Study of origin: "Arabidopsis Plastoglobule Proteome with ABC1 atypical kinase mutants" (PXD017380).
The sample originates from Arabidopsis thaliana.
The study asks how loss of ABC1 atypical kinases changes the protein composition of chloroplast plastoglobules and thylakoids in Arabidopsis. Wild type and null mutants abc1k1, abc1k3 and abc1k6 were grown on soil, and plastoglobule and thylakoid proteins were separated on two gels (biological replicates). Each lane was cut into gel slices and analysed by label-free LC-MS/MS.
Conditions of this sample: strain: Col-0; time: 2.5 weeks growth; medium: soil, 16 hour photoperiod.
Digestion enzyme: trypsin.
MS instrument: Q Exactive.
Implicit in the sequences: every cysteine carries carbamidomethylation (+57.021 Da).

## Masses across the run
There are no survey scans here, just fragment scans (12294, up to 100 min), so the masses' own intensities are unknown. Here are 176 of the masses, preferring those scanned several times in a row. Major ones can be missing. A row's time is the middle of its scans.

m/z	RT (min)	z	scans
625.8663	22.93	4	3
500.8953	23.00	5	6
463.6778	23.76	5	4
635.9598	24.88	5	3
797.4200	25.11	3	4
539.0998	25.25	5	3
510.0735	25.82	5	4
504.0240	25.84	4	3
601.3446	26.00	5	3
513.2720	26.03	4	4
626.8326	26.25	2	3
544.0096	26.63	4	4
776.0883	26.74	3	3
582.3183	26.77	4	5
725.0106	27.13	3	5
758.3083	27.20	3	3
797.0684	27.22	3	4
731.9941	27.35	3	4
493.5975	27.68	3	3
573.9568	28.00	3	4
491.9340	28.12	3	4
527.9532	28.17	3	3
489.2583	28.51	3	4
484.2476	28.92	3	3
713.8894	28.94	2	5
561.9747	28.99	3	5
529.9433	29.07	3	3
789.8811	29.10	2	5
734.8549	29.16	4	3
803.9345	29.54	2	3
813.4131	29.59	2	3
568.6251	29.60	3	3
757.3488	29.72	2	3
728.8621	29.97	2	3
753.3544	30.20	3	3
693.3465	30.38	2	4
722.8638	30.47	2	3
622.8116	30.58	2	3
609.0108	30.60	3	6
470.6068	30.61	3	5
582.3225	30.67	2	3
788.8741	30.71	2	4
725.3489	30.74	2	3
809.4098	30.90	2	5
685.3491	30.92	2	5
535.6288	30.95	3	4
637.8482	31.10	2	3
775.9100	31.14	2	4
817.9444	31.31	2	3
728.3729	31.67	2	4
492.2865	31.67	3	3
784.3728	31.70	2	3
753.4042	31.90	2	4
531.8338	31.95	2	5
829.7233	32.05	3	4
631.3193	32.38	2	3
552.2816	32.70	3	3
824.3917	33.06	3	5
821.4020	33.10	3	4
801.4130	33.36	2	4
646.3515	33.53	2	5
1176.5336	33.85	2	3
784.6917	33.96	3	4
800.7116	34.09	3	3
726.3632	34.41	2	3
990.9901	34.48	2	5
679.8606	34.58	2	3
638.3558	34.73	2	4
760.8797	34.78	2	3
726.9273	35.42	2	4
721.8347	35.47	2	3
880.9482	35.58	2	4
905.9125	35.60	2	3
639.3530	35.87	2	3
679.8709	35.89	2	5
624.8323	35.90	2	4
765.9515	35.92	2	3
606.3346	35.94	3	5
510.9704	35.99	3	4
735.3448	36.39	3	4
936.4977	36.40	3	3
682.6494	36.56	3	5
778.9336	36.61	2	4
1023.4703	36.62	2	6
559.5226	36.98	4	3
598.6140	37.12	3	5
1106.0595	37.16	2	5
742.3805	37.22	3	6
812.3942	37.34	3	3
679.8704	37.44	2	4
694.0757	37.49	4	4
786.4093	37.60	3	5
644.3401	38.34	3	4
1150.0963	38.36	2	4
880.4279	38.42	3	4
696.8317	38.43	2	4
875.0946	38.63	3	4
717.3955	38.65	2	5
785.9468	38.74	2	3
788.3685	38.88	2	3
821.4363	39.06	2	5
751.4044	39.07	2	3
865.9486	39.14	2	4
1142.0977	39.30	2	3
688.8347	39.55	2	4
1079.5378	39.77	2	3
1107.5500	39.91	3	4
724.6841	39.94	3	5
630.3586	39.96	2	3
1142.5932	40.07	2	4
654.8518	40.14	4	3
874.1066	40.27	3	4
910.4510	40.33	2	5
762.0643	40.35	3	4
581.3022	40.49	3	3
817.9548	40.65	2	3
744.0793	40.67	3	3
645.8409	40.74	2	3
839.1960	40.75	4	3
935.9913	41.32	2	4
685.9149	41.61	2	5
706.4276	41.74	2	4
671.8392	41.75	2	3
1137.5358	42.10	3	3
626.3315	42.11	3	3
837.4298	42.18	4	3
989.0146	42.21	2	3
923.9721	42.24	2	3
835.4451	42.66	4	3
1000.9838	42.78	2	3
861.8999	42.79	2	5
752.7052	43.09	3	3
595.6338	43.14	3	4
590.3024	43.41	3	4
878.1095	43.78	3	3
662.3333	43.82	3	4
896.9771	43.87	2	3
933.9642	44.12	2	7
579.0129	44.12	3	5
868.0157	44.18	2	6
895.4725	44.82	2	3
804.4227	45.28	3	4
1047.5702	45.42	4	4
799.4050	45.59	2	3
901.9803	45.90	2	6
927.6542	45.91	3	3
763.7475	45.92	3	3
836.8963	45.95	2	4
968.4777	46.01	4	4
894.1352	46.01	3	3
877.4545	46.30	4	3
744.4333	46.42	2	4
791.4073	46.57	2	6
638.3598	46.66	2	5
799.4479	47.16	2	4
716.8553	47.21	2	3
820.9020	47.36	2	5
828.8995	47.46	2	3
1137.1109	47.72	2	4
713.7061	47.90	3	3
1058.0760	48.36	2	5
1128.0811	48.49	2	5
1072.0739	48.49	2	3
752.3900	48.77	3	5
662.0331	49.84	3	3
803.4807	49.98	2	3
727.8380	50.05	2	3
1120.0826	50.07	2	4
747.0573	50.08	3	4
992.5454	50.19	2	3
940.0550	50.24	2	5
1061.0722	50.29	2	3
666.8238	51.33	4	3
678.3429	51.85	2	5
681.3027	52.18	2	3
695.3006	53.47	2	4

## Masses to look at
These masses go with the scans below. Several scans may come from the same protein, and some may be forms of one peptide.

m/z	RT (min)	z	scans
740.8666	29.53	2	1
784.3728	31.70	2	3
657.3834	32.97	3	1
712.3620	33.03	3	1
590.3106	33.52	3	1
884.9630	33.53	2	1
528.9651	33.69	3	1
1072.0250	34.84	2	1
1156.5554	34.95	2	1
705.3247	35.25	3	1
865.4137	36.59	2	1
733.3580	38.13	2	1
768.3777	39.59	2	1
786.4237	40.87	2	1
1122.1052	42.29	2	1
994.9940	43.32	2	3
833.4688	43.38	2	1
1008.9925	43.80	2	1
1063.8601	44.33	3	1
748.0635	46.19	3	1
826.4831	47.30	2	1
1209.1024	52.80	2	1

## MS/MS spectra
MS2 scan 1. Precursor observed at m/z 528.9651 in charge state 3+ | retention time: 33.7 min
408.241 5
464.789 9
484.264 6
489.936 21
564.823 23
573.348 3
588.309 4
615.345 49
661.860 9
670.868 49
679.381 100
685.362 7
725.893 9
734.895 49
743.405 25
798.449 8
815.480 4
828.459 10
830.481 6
Rank 1: VQQTAEILEEIRR, probability 99%
Assigned peaks: 408.241 y6²⁺ | 464.789 y7²⁺ | 564.823 y9²⁺ | 573.348 y4 | 615.345 y10²⁺ | 670.868 y11-NH3²⁺ | 679.381 y11²⁺ | 685.362 y5-NH3 | 734.895 y12-NH3²⁺ | 743.405 y12²⁺ | 798.449 y6-NH3 | 815.480 y6

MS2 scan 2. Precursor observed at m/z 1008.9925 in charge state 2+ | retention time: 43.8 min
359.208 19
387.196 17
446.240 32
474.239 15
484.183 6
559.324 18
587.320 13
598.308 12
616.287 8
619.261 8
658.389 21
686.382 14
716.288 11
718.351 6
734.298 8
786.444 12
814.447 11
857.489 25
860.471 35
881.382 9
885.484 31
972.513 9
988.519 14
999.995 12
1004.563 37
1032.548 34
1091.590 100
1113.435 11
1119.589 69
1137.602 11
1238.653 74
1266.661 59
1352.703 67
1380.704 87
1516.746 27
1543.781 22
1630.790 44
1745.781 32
Rank 1: LGTDSYNFS[Formyl]FAQVLSPSR, probability 70% / LGTDSYNFSFAQVLS[Formyl]PSR, probability 15% / another sequence or form, probability 15%
The site of the modification is ambiguous.
Assigned peaks for the first candidate: 359.208 y3 | 387.196 b4 | 446.240 y4 | 559.324 y5 | 658.389 y6 | 734.298 b7-NH3 | 786.444 y7 | 857.489 y8 | 881.382 b8-NH3 | 999.995 precursor-H2O²⁺ | 1004.563 y9 | 1119.589 y10 | 1266.661 y11 | 1380.704 y12 | 1543.781 y13 | 1630.790 y14

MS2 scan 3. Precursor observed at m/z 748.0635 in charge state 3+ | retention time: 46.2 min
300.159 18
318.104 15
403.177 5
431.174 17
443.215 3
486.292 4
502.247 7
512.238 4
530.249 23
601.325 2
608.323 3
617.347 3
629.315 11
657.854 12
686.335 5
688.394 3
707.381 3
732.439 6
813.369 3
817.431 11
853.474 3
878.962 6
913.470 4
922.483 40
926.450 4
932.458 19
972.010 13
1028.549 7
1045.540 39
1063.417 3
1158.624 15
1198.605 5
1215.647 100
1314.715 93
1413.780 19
Rank 1: GELVSDDLVVGIIDEAMNKPK, probability 99%
Assigned peaks: 300.159 b3 | 443.215 int DDLV | 608.323 y11²⁺ | 617.347 y5 | 657.854 y12²⁺ | 688.394 y6 | 707.381 y13²⁺ | 817.431 y7 | 878.962 y16²⁺ | 913.470 y17-H2O²⁺ | 922.483 y17²⁺ | 932.458 y8 | 972.010 y18²⁺ | 1028.549 y19²⁺ | 1045.540 y9 | 1158.624 y10 | 1198.605 y11-NH3 | 1215.647 y11 | 1314.715 y12 | 1413.780 y13

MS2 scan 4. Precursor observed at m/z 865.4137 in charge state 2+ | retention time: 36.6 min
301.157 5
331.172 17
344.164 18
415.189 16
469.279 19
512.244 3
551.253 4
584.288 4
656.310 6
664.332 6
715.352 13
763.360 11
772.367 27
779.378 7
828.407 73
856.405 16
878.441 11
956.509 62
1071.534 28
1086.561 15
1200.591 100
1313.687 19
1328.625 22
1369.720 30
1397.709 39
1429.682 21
Rank 1: SVNTQEDKPFDFFR, probability 99%
Assigned peaks: 301.157 b3 | 512.244 b5-H2O | 584.288 y4 | 656.310 y10-NH3²⁺ | 715.352 y11²⁺ | 763.360 y12-H2O²⁺ | 772.367 y12²⁺ | 828.407 y6 | 856.405 precursor-H2O²⁺ | 956.509 y7 | 1071.534 y8 | 1200.591 y9 | 1328.625 y10 | 1429.682 y11

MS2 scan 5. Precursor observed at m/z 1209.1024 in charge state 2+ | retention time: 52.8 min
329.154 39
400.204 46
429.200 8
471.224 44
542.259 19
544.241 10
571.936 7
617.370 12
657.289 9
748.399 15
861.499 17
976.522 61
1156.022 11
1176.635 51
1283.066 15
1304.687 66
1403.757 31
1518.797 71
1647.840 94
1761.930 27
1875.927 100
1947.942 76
Rank 1: [Acetyl]-ATGGAAADLEDVQTVDLMSELLR, probability 99%
Assigned peaks: 329.154 b4 | 429.200 int ADLE | 471.224 b6 | 542.259 b7 | 617.370 y5 | 657.289 b8 | 748.399 y6 | 861.499 y7 | 976.522 y8 | 1176.635 y10 | 1304.687 y11 | 1403.757 y12 | 1518.797 y13 | 1647.840 y14 | 1875.927 y16

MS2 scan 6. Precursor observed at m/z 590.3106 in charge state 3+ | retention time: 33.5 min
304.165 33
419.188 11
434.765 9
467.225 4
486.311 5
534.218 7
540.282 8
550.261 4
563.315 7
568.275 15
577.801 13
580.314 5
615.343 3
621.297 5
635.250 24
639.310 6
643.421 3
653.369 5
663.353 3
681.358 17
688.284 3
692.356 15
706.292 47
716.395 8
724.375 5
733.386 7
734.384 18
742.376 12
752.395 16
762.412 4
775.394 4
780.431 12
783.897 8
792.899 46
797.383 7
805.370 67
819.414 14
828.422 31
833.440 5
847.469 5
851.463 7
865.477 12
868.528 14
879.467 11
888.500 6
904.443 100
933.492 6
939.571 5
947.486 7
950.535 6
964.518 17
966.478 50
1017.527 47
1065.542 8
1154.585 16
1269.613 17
Rank 1: LATTLDHIVVATDDER, probability 99%
Assigned peaks: 304.165 y2 | 419.188 y3 | 467.225 int TLDH | 534.218 y4 | 577.801 y10²⁺ | 615.343 b6 | 688.284 y6-H2O | 706.292 y6 | 724.375 b14-H2O²⁺ | 733.386 b14²⁺ | 734.384 b7-H2O | 742.376 y13²⁺ | 752.395 b7 | 783.897 y14-H2O²⁺ | 792.899 y14²⁺ | 805.370 y7 | 819.414 y15-H2O²⁺ | 828.422 y15²⁺ | 847.469 b8-H2O | 865.477 b8 | 904.443 y8 | 1017.527 y9 | 1154.585 y10 | 1269.613 y11

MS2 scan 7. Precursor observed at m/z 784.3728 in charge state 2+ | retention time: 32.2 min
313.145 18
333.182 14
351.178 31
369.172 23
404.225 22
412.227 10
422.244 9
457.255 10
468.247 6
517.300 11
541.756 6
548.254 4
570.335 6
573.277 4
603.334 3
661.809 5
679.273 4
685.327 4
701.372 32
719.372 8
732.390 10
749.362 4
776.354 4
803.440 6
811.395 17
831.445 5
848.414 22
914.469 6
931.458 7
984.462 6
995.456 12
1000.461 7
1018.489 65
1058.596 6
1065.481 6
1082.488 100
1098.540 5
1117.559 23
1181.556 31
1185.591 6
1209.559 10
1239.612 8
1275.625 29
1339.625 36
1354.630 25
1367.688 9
Rank 1: EVGTVSM[Oxidation]EW[Oxidation]LAGEK, probability 90%
Assigned peaks: 333.182 y3 | 468.247 b5-H2O | 517.300 y5 | 661.809 y12-NH3²⁺ | 701.372 y6-H2O | 719.372 y6 | 848.414 y7 | 931.458 y8-CH4SO | 995.456 y8 | 1018.489 y9-CH4SO | 1082.488 y9 | 1117.559 y10-CH4SO | 1181.556 y10 | 1275.625 y12-CH4SO | 1339.625 y12

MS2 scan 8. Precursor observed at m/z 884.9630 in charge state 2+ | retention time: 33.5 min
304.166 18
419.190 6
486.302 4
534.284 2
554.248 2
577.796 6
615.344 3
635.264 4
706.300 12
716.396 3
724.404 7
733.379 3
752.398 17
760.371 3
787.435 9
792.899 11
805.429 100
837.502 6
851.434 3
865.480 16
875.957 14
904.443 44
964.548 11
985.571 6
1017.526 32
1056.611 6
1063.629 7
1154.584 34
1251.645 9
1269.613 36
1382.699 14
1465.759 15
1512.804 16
The same neutral mass as scan 6, at another charge and at about the same time. The peaks in common include that scan's y3, y6, y8, y9, y10, y10²⁺, y11 and y14²⁺.
Rank 1: LATTLDHIVVATDDER, probability 99%
Assigned peaks: 304.166 y2 | 419.190 y3 | 577.796 y10²⁺ | 615.344 b6 | 635.264 y5 | 706.300 y6 | 724.404 a7 | 733.379 b14²⁺ | 752.398 b7 | 792.899 y14²⁺ | 865.480 b8 | 875.957 precursor-H2O²⁺ | 904.443 y8 | 964.548 b9 | 1017.526 y9 | 1063.629 b10 | 1154.584 y10 | 1269.613 y11 | 1382.699 y12 | 1465.759 b14

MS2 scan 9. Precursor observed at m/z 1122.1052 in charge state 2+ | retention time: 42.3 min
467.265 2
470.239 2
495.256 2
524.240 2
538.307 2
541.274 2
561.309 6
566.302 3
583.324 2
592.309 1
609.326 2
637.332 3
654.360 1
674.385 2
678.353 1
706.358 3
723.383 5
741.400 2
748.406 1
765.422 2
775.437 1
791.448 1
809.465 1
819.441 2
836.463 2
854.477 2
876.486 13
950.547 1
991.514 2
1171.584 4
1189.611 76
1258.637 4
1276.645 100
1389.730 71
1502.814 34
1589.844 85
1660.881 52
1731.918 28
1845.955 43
Rank 1: LNGINAASLLSPTDTTLGSIER, probability 99%
Assigned peaks: 495.256 b5-NH3 | 561.309 y5 | 566.302 b6-NH3 | 583.324 b6 | 637.332 b7-NH3 | 654.360 b7 | 674.385 y6 | 723.383 b8-H2O | 741.400 b8 | 775.437 y7 | 836.463 b9-H2O | 854.477 b9 | 876.486 y8 | 991.514 y9 | 1189.611 y11 | 1258.637 y12-H2O | 1276.645 y12 | 1389.730 y13 | 1502.814 y14 | 1589.844 y15 | 1660.881 y16 | 1731.918 y17 | 1845.955 y18

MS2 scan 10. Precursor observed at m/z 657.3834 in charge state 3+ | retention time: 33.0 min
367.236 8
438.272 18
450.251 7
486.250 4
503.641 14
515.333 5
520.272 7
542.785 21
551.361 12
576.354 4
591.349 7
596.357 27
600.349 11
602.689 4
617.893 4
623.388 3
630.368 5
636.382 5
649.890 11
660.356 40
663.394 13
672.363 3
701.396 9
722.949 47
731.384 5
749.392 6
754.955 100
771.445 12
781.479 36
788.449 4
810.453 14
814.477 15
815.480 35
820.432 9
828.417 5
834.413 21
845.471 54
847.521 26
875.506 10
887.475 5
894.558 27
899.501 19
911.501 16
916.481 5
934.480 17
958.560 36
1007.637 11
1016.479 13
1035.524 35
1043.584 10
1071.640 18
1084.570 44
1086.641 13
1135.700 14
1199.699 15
Rank 1: FEGKPLVQILGKPM[Oxidation]IQR, probability 99%
Assigned peaks: 438.272 int PLVQ | 450.251 b8²⁺ | 551.361 int PLVQI | 596.357 y5-CH4SO | 600.349 y10²⁺ | 649.890 y11²⁺ | 660.356 y5 | 672.363 b6 | 754.955 y13²⁺ | 771.445 b7 | 788.449 y6 | 845.471 y7 | 847.521 y15²⁺ | 894.558 y8-CH4SO | 899.501 b8 | 958.560 y8 | 1007.637 y9-CH4SO | 1071.640 y9 | 1135.700 y10-CH4SO | 1199.699 y10

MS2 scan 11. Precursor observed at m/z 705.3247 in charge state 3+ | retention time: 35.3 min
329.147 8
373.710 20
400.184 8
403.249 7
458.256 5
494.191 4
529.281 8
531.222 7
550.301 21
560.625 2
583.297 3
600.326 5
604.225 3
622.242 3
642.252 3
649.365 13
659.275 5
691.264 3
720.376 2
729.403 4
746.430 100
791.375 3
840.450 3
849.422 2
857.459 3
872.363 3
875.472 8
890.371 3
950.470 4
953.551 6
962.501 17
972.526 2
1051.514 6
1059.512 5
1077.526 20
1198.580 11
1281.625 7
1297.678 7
Rank 1: AQEAMQSSGFDSEPVFNAAK, probability 99%
Assigned peaks: 329.147 b3 | 373.710 y7²⁺ | 400.184 b4 | 529.281 int PVFNA | 531.222 b5 | 550.301 y5 | 642.252 b6-NH3 | 649.365 y6 | 659.275 b6 | 729.403 y7-NH3 | 746.430 y7 | 857.459 y8-H2O | 872.363 b9-H2O | 875.472 y8 | 890.371 b9 | 962.501 y9 | 1059.512 y10-H2O | 1077.526 y10 | 1281.625 y12

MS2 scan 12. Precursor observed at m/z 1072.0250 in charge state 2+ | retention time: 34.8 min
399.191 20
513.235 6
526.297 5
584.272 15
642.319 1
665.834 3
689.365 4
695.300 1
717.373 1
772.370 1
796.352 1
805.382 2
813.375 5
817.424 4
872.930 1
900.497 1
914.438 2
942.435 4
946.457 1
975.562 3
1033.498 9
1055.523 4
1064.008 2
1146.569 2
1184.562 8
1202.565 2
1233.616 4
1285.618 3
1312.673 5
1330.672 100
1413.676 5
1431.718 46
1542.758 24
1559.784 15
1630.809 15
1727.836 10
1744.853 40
Rank 1: [Acetyl]-ADAVNAQTPSLSEQYHLEK, probability 99%
Assigned peaks: 399.191 b4 | 513.235 b5 | 526.297 y4 | 584.272 b6 | 665.834 y11²⁺ | 689.365 y5 | 695.300 b7-NH3 | 796.352 b8-NH3 | 813.375 b8 | 817.424 y6 | 872.930 y15²⁺ | 946.457 y7 | 1033.498 y8 | 1146.569 y9 | 1233.616 y10 | 1312.673 y11-H2O | 1330.672 y11 | 1431.718 y12 | 1542.758 y13-NH3 | 1559.784 y13 | 1630.809 y14 | 1727.836 y15-NH3 | 1744.853 y15

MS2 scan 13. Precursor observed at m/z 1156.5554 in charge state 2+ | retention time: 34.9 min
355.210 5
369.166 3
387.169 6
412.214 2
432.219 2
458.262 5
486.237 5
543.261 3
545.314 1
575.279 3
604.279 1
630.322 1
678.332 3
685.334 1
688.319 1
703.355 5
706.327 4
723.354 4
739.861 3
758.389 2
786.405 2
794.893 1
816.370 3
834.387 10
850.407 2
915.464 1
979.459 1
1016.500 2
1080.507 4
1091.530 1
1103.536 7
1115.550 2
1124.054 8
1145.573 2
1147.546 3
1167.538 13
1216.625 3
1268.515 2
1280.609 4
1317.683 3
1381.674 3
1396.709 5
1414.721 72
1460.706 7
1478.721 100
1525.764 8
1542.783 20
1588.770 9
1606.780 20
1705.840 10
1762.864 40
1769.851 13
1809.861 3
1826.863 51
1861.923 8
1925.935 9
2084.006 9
Rank 1: MPSAVGYQPTLSTEM[Oxidation]GTLQER, probability 99%
Assigned peaks: 369.166 b4-H2O | 387.169 b4 | 432.219 y3 | 486.237 b5 | 543.261 b6 | 545.314 y4 | 678.332 a7 | 688.319 b7-H2O | 706.327 b7 | 739.861 y13²⁺ | 794.893 y14-H2O²⁺ | 816.370 b8-H2O | 834.387 b8 | 850.407 y7 | 979.459 y8 | 1016.500 y9-CH4SO | 1080.507 y9 | 1103.536 y10-CH4SO | 1145.573 b11 | 1147.546 precursor-H2O²⁺ | 1167.538 y10 | 1216.625 y11-CH4SO | 1280.609 y11 | 1381.674 y12 | 1414.721 y13-CH4SO | 1460.706 y13-H2O | 1478.721 y13 | 1542.783 y14-CH4SO | 1588.770 y14-H2O | 1606.780 y14 | 1705.840 y15-CH4SO | 1762.864 y16-CH4SO | 1769.851 y15 | 1809.861 y16-NH3 | 1826.863 y16 | 1925.935 y17 | 2084.006 y19

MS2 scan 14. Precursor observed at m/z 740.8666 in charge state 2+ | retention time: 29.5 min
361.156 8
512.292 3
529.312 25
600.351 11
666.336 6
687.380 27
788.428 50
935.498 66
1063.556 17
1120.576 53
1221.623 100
Rank 1: MQTGQFTSAPSAVR, probability 99%
Assigned peaks: 361.156 b3 | 529.312 y5 | 600.351 y6 | 666.336 y13-H2O²⁺ | 687.380 y7 | 788.428 y8 | 935.498 y9 | 1063.556 y10 | 1120.576 y11 | 1221.623 y12

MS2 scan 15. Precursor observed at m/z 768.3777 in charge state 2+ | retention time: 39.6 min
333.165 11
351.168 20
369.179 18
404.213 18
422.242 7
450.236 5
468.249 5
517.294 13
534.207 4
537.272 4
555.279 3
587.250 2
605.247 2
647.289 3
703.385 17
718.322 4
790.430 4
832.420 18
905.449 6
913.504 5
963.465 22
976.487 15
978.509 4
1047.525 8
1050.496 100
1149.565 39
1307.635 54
Relative to scan 7, this peptide measures about 31.99 Da lighter. The peaks in common include that scan's y5. Shifted by that mass: scan 7's y8 to 963.465, y9 to 1050.496, y10 to 1149.565, y12 to 1307.635.
Rank 1: EVGTVSMEWLAGEK, probability 99%
Assigned peaks: 369.179 b4-H2O | 404.213 y4 | 468.249 b5-H2O | 517.294 y5 | 534.207 int SMEW | 555.279 b6-H2O | 703.385 y6 | 832.420 y7 | 963.465 y8 | 1050.496 y9 | 1149.565 y10 | 1307.635 y12

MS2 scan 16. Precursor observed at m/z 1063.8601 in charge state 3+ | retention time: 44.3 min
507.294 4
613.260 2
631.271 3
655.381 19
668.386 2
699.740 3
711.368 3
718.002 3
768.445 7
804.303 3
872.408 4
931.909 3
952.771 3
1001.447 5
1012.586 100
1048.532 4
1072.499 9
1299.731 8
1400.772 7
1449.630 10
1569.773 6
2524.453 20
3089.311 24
Rank 1: AINEDSELEATEM[Oxidation]PEITSSIPFLPNVTPK isolated at M+1, probability 85% / another sequence or form, probability 15%
Assigned peaks: 613.260 b6-NH3 | 655.381 y6 | 872.408 b8 | 1001.447 b9 | 1012.586 y9 | 1072.499 b10 | 1299.731 y12 | 1400.772 y13 | 1449.630 b13

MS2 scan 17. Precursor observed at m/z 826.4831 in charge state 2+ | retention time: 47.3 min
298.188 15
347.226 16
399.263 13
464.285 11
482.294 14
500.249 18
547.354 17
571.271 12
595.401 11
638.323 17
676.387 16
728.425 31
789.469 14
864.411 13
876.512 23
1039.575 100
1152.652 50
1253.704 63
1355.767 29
Rank 1: LALTTLYSLESIISK, probability 99%
Assigned peaks: 347.226 y3 | 399.263 b4 | 482.294 b5-H2O | 547.354 y5 | 676.387 y6 | 789.469 y7 | 876.512 y8 | 1039.575 y9 | 1152.652 y10 | 1253.704 y11

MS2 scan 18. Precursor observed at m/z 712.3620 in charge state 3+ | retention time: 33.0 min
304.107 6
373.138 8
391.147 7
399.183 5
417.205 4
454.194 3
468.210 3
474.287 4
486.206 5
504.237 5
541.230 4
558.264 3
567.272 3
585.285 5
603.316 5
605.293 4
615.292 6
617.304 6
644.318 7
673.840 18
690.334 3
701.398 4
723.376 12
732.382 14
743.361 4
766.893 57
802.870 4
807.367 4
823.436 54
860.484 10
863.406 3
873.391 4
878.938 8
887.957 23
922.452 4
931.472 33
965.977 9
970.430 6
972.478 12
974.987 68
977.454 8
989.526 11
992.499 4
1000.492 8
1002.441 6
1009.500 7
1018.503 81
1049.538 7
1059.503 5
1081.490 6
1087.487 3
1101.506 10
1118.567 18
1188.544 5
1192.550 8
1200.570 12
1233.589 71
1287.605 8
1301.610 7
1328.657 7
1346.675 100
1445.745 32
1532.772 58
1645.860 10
Rank 1: VSSSELSVLDEEKEEEVVK, probability 99%
Assigned peaks: 391.147 int SSSE | 585.285 b6-H2O | 617.304 y10²⁺ | 673.840 y11²⁺ | 690.334 b7 | 723.376 y12²⁺ | 732.382 y6 | 766.893 y13²⁺ | 823.436 y14²⁺ | 860.484 y7 | 887.957 y15²⁺ | 931.472 y16²⁺ | 965.977 y17-H2O²⁺ | 974.987 y17²⁺ | 989.526 y8 | 1009.500 y18-H2O²⁺ | 1018.503 y18²⁺ | 1118.567 y9 | 1233.589 y10 | 1328.657 y11-H2O | 1346.675 y11 | 1445.745 y12 | 1532.772 y13 | 1645.860 y14

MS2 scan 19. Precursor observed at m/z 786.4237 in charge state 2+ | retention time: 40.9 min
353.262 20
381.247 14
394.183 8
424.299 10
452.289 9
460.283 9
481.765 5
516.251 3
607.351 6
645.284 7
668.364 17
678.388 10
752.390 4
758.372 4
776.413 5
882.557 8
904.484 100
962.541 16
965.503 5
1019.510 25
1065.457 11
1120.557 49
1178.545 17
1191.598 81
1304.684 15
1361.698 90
Rank 1: PLGLATDPEAFAELK, probability 99%
Assigned peaks: 381.247 b4 | 452.289 b5 | 460.283 y4 | 516.251 int PEAFA | 607.351 y5 | 668.364 b7 | 678.388 y6 | 904.484 y8 | 965.503 b10 | 1019.510 y9 | 1120.557 y10 | 1191.598 y11 | 1304.684 y12 | 1361.698 y13

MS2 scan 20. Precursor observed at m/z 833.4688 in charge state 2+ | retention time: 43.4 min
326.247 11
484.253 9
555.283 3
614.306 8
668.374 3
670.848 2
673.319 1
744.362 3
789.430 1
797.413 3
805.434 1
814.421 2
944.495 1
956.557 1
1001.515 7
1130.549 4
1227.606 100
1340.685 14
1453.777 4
Rank 1: IVLIDEPDKENRPK, probability 60% / another sequence or form, probability 40%
Assigned peaks: 326.247 b3 | 614.306 y10²⁺ | 670.848 y11²⁺ | 1227.606 y10 | 1340.685 y11 | 1453.777 y12

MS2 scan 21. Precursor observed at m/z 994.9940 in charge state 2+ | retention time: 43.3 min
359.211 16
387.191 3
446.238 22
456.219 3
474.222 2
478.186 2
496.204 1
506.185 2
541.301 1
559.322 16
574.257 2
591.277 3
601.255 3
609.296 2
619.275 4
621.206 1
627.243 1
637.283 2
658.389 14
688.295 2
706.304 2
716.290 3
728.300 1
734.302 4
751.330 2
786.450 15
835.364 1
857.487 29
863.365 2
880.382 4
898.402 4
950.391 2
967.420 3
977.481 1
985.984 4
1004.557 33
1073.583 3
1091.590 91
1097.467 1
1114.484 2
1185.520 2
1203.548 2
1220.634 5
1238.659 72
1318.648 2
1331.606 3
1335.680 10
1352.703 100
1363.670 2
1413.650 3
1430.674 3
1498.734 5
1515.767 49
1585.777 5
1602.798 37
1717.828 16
Rank 1: LGTDSYNFSFAQVLSPSR, probability 99%
Assigned peaks: 387.191 b4 | 446.238 y4 | 474.222 b5 | 559.322 y5 | 609.296 a6 | 619.275 b6-H2O | 637.283 b6 | 658.389 y6 | 734.302 b7-NH3 | 751.330 b7 | 786.450 y7 | 857.487 y8 | 880.382 b8-H2O | 898.402 b8 | 967.420 b9-H2O | 985.984 precursor-H2O²⁺ | 1004.557 y9 | 1073.583 y10-H2O | 1091.590 y10 | 1114.484 b10-H2O | 1185.520 b11-H2O | 1203.548 b11 | 1238.659 y11 | 1331.606 b12 | 1335.680 y12-NH3 | 1352.703 y12 | 1413.650 b13-NH3 | 1430.674 b13 | 1498.734 y13-NH3 | 1515.767 y13 | 1585.777 y14-NH3 | 1602.798 y14 | 1717.828 y15

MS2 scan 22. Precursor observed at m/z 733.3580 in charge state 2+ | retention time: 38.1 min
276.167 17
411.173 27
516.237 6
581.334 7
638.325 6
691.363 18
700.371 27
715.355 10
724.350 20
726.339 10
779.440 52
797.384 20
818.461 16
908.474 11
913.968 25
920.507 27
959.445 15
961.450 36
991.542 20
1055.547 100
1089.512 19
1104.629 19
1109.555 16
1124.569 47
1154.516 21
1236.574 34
Rank 1: not identified

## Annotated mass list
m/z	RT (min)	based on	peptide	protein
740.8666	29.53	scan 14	MQTGQFTSAPSAVR	SAMC1
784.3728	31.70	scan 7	EVGTVSM[Oxidation]EW[Oxidation]LAGEK	MPH1
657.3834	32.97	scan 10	FEGKPLVQILGKPM[Oxidation]IQR	KDSB
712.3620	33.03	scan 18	VSSSELSVLDEEKEEEVVK	Pyruvate dehydrogenase E1 component subunit alpha (A0A7G2DRX4)
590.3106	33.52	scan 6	LATTLDHIVVATDDER	KDSB
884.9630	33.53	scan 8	LATTLDHIVVATDDER	KDSB
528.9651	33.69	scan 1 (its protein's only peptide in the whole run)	VQQTAEILEEIRR	Uncharacterized protein (A0A654E7L6) (rests on one peptide)
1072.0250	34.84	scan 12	[Acetyl]-ADAVNAQTPSLSEQYHLEK	COX6B-1
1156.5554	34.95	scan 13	MPSAVGYQPTLSTEM[Oxidation]GTLQER	atpB
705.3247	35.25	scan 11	AQEAMQSSGFDSEPVFNAAK	CAS
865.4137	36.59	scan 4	SVNTQEDKPFDFFR	SAMC1
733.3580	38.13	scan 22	no label	-
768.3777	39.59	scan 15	EVGTVSMEWLAGEK	MPH1
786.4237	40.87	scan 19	PLGLATDPEAFAELK	LHCB1.1 (or a close relative)
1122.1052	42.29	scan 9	LNGINAASLLSPTDTTLGSIER	A_TM021B04.11 protein (O04645)
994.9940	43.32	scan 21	LGTDSYNFSFAQVLSPSR	CAS
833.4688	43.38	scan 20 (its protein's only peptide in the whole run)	IVLIDEPDKENRPK (uncertain)	hypothetical protein (A0A7G2FID9), if the peptide is right (rests on one peptide)
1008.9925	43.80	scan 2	LGTDSYNFS[Formyl]FAQVLSPSR (site uncertain)	CAS
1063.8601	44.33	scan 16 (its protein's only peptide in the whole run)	AINEDSELEATEM[Oxidation]PEITSSIPFLPNVTPK isolated at M+1	hypothetical protein (A0A7G2FCP9) (rests on one peptide)
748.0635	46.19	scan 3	GELVSDDLVVGIIDEAMNKPK	ADK1
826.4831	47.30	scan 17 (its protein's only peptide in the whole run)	LALTTLYSLESIISK	HISN2 (rests on one peptide)
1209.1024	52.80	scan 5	[Acetyl]-ATGGAAADLEDVQTVDLMSELLR	ADK1

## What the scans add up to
- Scans 2, 11 and 21: 2 peptides of Calcium sensing receptor, chloroplastic (CAS, Q9FN48). These scans cover residues 135-154 and 348-365 of its 387 residues.
- Scans 3 and 5: 2 peptides of Adenylate kinase 4 (ADK1, O82514). These scans cover residues 2-24 and 89-109 of its 246 residues.
- Scans 4 and 14: 2 peptides of S-adenosylmethionine carrier 1, chloroplastic/mitochondrial (SAMC1, Q94AG6). These scans cover residues 39-52 and 163-176 of its 325 residues.
- Scans 6, 8 and 10: 2 peptides of 3-deoxy-manno-octulosonate cytidylyltransferase, mitochondrial (KDSB, Q9C920). These scans cover residues 58-74 and 81-96 of its 290 residues.